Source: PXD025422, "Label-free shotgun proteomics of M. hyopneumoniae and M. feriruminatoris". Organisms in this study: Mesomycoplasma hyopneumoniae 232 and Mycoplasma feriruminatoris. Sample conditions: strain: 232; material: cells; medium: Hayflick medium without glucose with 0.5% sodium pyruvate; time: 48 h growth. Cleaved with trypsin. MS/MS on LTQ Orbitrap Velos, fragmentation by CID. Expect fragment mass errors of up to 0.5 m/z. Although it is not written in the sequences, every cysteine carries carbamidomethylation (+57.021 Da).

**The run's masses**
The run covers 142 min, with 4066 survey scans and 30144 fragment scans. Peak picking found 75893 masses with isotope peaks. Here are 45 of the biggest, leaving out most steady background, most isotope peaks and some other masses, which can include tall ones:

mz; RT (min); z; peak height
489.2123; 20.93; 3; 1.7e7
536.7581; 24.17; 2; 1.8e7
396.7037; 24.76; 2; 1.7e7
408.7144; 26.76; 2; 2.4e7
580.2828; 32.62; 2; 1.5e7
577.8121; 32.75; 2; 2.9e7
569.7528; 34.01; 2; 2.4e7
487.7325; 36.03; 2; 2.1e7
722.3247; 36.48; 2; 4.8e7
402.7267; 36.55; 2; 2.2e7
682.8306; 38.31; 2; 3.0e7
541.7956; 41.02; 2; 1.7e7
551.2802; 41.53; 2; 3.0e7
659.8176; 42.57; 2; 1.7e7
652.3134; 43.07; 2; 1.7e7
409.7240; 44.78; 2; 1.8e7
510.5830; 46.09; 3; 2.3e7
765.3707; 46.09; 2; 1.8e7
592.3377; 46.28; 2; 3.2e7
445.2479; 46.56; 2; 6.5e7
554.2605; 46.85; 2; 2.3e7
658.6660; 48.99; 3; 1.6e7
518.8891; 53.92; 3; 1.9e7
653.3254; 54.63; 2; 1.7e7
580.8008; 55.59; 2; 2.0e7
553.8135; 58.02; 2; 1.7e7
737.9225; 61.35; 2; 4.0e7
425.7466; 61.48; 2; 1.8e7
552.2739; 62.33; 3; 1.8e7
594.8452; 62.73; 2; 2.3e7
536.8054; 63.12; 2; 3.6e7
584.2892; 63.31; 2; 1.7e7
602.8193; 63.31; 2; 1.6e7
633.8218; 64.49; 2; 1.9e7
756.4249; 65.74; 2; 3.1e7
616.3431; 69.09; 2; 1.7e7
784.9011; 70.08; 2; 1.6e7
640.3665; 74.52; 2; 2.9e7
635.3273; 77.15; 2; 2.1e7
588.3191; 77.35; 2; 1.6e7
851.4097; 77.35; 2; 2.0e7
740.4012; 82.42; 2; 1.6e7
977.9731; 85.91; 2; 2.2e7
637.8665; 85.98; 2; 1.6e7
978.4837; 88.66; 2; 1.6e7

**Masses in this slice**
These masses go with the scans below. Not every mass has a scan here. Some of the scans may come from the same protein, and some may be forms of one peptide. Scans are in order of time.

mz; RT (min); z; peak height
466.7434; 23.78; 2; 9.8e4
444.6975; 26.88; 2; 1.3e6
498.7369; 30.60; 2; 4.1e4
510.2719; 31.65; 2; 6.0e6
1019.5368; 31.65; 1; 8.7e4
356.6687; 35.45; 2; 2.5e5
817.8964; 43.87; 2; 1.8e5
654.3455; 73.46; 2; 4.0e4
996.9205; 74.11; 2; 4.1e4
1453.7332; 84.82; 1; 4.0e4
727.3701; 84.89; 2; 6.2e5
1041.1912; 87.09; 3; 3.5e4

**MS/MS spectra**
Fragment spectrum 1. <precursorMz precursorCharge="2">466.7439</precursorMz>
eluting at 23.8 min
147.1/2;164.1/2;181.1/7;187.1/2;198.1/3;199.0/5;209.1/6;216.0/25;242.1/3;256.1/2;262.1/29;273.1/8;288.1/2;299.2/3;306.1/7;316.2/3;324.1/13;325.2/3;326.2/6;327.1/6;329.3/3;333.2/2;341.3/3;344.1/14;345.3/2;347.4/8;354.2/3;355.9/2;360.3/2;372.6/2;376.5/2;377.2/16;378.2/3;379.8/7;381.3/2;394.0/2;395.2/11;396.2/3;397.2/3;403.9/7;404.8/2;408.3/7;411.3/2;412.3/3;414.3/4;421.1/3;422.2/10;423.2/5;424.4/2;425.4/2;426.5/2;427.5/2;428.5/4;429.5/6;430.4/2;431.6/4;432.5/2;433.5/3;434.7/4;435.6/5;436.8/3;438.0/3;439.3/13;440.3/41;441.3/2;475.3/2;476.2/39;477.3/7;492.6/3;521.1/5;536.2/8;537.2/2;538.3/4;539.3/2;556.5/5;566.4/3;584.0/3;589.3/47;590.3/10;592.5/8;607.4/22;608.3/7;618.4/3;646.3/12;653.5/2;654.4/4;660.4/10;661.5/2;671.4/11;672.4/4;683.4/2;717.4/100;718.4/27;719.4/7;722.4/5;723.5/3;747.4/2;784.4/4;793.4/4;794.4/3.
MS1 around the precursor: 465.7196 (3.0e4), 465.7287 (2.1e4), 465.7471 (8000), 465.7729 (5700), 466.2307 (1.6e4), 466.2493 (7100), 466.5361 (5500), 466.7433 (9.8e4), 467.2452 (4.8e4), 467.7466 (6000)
Peptide call: SQGAIVDSR
Probability: 99%
Protein: DNA polymerase III PolC-type (polC, Q600A7, Mesomycoplasma hyopneumoniae)
What each peak is:
mz,ion
262.1,y2
377.2,y3
476.2,y4
589.3,y5
660.4,y6
717.4,y7
216.0,b2
273.1,b3
344.1,b4
671.4,b7
198.1,b2-H2O
256.1,b3-NH3
326.2,b4-H2O
327.1,b4-NH3
439.3,b5-H2O
440.3,b5-NH3
538.3,b6-H2O
378.2,y3 M+1
441.3,b5-NH3 M+1
477.3,y4 M+1
590.3,y5 M+1
661.5,y6 M+1
672.4,b7 M+1
718.4,y7 M+1

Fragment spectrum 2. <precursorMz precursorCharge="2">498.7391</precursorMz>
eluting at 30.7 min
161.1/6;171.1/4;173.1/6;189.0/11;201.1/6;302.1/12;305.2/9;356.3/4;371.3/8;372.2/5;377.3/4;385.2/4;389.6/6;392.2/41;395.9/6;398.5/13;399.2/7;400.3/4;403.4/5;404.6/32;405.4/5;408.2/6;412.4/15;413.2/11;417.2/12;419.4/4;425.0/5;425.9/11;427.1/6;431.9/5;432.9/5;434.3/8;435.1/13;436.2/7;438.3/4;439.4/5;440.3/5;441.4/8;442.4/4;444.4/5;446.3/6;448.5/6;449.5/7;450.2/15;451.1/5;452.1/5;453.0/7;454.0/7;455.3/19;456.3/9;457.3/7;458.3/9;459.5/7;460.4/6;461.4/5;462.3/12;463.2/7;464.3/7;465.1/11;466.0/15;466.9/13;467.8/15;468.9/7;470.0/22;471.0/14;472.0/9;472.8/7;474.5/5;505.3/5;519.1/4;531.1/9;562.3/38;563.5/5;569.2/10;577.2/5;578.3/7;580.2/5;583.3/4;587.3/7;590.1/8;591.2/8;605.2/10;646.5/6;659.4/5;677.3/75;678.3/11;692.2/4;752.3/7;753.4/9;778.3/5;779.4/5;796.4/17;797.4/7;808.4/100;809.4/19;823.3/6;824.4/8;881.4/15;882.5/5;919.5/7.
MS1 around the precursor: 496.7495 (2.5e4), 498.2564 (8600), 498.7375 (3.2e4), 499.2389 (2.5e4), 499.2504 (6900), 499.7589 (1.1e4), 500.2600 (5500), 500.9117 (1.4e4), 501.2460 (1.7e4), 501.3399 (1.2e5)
Peptide call: STMDGISSAK
Probability: 99%
Protein: DNA polymerase III PolC-type (polC, Q600A7, Mesomycoplasma hyopneumoniae)
What each peak is:
mz,ion
305.2,y3
392.2,y4
505.3,y5
562.3,y6
677.3,y7
808.4,y8
404.6,y8++
455.3,y9++
189.0,b2
435.1,b4
605.2,b6
692.2,b7
779.4,b8
201.1,y2-NH3
659.4,y7-H2O
171.1,b2-H2O
302.1,b3-H2O
587.3,b6-H2O
161.1,a2
678.3,y7 M+1
809.4,y8 M+1

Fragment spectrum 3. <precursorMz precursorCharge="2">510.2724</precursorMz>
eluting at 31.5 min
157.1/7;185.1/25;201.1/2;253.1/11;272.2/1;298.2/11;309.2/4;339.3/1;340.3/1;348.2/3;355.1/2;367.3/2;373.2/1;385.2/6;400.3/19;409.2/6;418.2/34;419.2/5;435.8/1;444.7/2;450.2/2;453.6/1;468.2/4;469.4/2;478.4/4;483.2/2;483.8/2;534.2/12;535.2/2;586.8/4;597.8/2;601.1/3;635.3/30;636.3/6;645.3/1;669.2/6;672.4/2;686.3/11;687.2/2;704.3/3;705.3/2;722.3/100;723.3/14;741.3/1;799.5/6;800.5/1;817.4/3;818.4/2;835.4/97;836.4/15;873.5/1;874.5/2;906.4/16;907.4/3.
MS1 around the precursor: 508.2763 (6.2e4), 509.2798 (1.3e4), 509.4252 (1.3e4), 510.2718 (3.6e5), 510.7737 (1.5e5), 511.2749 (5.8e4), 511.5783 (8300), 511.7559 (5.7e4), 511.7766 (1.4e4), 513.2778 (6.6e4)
Peptide call: IAISTDASNK
Probability: 99%
Protein: Small ribosomal subunit protein bS20 (rpsT, Q601R6, Mesomycoplasma hyopneumoniae)
What each peak is:
mz,ion
348.2,y3
419.2,y4
534.2,y5
635.3,y6
722.3,y7
835.4,y8
418.2,y8++
906.4,y9
185.1,b2
298.2,b3
385.2,b4
309.2,y6-H2O++
704.3,y7-H2O
817.4,y8-H2O
409.2,y8-H2O++
367.3,b4-H2O
468.2,b5-H2O
157.1,a2
535.2,y5 M+1
636.3,y6 M+1
723.3,y7 M+1
836.4,y8 M+1
907.4,y9 M+1

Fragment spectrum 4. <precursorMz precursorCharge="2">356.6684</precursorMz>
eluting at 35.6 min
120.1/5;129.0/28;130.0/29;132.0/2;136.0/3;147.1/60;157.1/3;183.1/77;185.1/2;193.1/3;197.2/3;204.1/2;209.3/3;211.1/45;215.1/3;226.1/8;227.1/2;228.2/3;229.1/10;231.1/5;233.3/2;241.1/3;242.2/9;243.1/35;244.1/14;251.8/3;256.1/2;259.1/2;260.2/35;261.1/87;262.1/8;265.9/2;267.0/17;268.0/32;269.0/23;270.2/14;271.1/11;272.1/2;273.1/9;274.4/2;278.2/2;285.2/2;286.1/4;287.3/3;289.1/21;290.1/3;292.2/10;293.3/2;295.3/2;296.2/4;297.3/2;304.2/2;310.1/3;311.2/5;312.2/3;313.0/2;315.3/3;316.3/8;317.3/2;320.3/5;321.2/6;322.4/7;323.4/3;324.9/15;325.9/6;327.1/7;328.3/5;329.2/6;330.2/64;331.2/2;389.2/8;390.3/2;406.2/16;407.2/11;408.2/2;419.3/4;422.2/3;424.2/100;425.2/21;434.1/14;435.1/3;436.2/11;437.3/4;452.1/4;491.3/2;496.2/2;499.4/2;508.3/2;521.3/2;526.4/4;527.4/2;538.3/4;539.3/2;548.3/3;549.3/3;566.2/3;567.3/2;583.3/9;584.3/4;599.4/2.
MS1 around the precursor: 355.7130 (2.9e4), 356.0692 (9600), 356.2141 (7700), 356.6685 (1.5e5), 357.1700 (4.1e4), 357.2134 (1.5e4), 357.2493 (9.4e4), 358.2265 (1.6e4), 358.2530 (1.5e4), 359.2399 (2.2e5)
Peptide call: unidentified

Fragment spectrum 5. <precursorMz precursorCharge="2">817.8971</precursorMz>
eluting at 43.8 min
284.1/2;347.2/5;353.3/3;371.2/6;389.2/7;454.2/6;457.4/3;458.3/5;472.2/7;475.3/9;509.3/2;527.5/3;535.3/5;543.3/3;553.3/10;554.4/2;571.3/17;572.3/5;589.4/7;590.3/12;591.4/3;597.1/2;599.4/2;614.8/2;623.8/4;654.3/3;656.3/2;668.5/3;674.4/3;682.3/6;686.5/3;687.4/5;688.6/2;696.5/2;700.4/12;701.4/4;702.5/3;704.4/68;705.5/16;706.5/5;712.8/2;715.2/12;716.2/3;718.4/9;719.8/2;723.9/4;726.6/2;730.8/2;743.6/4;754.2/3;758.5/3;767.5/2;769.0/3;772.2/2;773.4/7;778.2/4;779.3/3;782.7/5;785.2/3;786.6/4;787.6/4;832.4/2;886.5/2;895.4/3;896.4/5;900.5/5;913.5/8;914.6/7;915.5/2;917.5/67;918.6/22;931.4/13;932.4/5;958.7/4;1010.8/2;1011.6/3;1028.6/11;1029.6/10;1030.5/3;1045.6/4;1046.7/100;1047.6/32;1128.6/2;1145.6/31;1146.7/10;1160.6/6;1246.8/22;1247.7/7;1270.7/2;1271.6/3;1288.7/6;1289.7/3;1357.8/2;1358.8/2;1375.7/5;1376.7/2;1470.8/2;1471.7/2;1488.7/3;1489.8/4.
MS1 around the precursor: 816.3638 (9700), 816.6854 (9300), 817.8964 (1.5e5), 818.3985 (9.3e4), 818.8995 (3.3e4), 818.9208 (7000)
Peptide call: TSAETVENVNDQSLK
Probability: 99%
Protein: DNA polymerase III PolC-type (polC, Q600A7, Mesomycoplasma hyopneumoniae)
What each peak is:
mz,ion
347.2,y3
475.3,y4
590.3,y5
704.4,y6
917.5,y8
1046.7,y9
1145.6,y10
1246.8,y11
389.2,b4
589.4,b6
718.4,b7
832.4,b8
931.4,b9
1045.6,b10
1160.6,b11
1288.7,b12
1488.7,b14
457.4,y4-H2O
458.3,y4-NH3
687.4,y6-NH3
900.5,y8-NH3
1128.6,y10-NH3
715.2,y13-H2O++
371.2,b4-H2O
472.2,b5-H2O
571.3,b6-H2O
700.4,b7-H2O
913.5,b9-H2O
1271.6,b12-NH3
1470.8,b14-H2O
591.4,y5 M+1
688.6,y6-NH3 M+1
701.4,b7-H2O M+1
705.5,y6 M+1
918.6,y8 M+1
932.4,b9 M+1
1047.6,y9 M+1
1146.7,y10 M+1
1247.7,y11 M+1
1289.7,b12 M+1

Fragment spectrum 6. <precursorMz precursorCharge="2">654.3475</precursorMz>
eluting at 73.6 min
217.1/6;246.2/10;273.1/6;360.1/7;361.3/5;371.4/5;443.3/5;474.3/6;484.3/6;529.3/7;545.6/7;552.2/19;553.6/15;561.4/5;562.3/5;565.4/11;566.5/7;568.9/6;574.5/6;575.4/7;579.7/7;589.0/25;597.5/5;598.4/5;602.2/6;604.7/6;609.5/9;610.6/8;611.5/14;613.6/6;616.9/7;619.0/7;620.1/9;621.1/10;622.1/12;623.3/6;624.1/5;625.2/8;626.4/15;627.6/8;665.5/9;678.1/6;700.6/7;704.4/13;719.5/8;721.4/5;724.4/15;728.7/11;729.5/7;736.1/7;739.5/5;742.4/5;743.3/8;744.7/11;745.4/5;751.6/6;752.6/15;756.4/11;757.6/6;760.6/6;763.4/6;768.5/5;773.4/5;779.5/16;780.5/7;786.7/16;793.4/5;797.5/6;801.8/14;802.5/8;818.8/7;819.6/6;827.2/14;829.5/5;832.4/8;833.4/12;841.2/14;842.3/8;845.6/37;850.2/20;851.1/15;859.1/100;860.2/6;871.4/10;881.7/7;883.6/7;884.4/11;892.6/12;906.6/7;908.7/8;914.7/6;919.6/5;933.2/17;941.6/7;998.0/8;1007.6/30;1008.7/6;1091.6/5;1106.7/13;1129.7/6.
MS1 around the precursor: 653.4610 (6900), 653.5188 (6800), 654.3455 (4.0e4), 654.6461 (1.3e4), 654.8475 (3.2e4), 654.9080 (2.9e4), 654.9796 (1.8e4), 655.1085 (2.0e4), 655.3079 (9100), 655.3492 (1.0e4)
Peptide call: SNVDLNLYEIK
Probability: 90%
Protein: DNA polymerase III PolC-type (polC, Q600A7, Mesomycoplasma hyopneumoniae)
What each peak is:
mz,ion
665.5,y5
779.5,y6
892.6,y7
1007.6,y8
1106.7,y9
529.3,b5
756.4,b7
919.6,b8
626.4,b6-NH3
739.5,b7-NH3
780.5,y6 M+1
1008.7,y8 M+1

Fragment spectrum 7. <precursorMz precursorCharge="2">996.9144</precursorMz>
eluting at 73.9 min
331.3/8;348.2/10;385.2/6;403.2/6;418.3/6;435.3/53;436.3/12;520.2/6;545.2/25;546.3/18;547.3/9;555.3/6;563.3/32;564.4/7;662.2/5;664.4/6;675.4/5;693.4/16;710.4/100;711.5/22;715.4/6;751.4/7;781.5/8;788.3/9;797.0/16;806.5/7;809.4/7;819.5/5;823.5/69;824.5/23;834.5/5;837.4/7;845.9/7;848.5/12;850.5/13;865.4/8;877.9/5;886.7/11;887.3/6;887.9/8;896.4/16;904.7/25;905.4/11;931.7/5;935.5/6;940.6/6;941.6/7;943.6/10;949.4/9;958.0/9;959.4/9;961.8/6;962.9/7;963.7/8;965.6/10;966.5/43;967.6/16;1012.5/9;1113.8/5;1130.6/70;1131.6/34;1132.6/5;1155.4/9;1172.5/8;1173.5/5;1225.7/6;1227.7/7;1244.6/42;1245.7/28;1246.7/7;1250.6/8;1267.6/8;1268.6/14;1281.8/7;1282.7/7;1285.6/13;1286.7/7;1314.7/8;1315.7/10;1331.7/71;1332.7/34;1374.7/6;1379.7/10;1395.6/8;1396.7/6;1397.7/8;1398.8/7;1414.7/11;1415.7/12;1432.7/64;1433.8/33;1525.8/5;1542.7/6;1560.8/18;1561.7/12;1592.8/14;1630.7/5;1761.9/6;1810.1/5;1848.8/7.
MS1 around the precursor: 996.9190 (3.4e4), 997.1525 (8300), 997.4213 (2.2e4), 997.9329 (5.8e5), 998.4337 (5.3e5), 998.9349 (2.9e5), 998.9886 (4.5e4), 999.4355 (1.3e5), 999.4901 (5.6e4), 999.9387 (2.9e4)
Peptide call: unassigned

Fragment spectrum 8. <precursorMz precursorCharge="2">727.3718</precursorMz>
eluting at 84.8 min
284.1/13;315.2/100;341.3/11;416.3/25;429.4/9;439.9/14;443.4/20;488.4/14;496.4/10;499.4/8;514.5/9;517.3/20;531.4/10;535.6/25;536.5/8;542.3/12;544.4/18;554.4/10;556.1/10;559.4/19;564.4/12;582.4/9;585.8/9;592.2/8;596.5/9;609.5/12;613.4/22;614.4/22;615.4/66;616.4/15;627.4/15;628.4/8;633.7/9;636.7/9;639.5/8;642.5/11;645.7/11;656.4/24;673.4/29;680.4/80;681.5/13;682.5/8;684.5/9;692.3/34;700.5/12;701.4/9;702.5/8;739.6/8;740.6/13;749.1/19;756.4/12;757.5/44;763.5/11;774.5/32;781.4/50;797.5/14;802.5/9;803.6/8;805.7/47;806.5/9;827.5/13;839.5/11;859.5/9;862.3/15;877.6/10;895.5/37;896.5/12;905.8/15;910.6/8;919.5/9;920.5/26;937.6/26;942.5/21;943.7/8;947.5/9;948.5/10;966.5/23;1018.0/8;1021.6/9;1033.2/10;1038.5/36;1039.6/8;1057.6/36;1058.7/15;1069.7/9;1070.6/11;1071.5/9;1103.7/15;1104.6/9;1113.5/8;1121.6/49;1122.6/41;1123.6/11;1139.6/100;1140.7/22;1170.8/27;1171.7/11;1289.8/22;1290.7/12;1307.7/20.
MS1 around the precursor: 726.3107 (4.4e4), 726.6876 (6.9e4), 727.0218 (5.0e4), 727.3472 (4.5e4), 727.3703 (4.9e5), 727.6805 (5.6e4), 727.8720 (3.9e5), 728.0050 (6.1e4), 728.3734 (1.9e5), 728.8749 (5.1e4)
Peptide call: LNLFANTYTTPAQ
Probability: 99%
Protein: Small ribosomal subunit protein bS20 (rpsT, Q601R6, Mesomycoplasma hyopneumoniae)
What each peak is:
mz,ion
315.2,y3
416.3,y4
517.3,y5
680.4,y6
781.4,y7
895.5,y8
966.5,y9
1113.5,y10
341.3,b3
488.4,b4
559.4,b5
673.4,b6
774.5,b7
937.6,b8
1038.5,b9
1139.6,b10
1307.7,b12
948.5,y9-H2O
542.3,b5-NH3
756.4,b7-H2O
757.5,b7-NH3
919.5,b8-H2O
920.5,b8-NH3
1121.6,b10-H2O
531.4,a5
681.5,y6 M+1
896.5,y8 M+1
1039.6,b9 M+1
1122.6,b10-H2O M+1
1140.7,b10 M+1

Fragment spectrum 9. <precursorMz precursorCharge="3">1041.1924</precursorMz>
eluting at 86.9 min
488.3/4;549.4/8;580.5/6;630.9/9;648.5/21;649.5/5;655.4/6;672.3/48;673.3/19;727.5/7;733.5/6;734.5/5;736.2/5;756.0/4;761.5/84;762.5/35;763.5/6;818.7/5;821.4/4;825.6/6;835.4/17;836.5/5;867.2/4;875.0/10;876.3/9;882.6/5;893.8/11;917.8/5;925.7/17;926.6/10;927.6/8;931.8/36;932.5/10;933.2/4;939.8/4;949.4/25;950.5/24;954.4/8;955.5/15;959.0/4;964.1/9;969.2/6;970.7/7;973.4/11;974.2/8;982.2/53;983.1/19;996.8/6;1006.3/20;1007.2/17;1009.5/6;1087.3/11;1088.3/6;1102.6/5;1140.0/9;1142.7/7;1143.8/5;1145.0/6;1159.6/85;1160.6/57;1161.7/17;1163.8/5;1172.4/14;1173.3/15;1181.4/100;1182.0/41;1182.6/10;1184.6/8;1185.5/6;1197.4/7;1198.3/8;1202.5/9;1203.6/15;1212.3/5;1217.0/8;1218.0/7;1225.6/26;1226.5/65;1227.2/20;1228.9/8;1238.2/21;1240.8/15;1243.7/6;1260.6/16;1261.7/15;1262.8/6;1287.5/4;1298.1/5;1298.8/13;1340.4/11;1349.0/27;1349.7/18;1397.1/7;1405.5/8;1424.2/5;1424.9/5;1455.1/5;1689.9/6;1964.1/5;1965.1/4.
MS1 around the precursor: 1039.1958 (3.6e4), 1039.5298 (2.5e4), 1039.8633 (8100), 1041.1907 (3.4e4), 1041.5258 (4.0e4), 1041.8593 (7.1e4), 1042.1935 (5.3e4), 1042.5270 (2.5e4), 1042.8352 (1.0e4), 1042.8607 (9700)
Peptide call: HAGGIIVIPQNQEIEDFTPINYPANNEK
Probability: 90%
Protein: DNA polymerase III PolC-type (polC, Q600A7, Mesomycoplasma hyopneumoniae)
What each peak is:
mz,ion
672.3,y6
835.4,y7
949.4,y8
1159.6,y10
580.5,y10++
1260.6,y11
630.9,y11++
1181.4,y20++
549.4,b6
648.5,b7
761.5,b8
931.8,b17++
982.2,b18++
1087.3,b20++
1225.6,b22++
655.4,y6-NH3
1243.7,y11-NH3
733.5,a8
649.5,b7 M+1
673.3,y6 M+1
762.5,b8 M+1
836.5,y7 M+1
1160.6,y10 M+1
1261.7,y11 M+1

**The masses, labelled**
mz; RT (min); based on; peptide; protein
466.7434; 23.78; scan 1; SQGAIVDSR; polC
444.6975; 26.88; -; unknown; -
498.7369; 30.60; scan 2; STMDGISSAK; polC
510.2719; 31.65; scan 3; IAISTDASNK; rpsT
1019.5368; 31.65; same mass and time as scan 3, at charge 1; IAISTDASNK; rpsT
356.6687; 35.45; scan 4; unknown; -
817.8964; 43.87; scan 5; TSAETVENVNDQSLK; polC
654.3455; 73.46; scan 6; SNVDLNLYEIK; polC
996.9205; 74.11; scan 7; unknown; -
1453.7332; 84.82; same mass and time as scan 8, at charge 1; LNLFANTYTTPAQ; rpsT
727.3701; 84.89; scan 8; LNLFANTYTTPAQ; rpsT
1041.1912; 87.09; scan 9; HAGGIIVIPQNQEIEDFTPINYPANNEK; polC

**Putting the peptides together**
- Scans 1, 2, 5, 6 and 9: 5 peptides of DNA polymerase III PolC-type (polC, Q600A7, Mesomycoplasma hyopneumoniae). These scans cover residues 29-43, 292-302, 332-341, 887-895 and 1064-1091 of its 1469 residues.
- Scans 3 and 8: 2 peptides of Small ribosomal subunit protein bS20 (rpsT, Q601R6, Mesomycoplasma hyopneumoniae). These scans cover residues 37-46 and 78-90 of its 90 residues.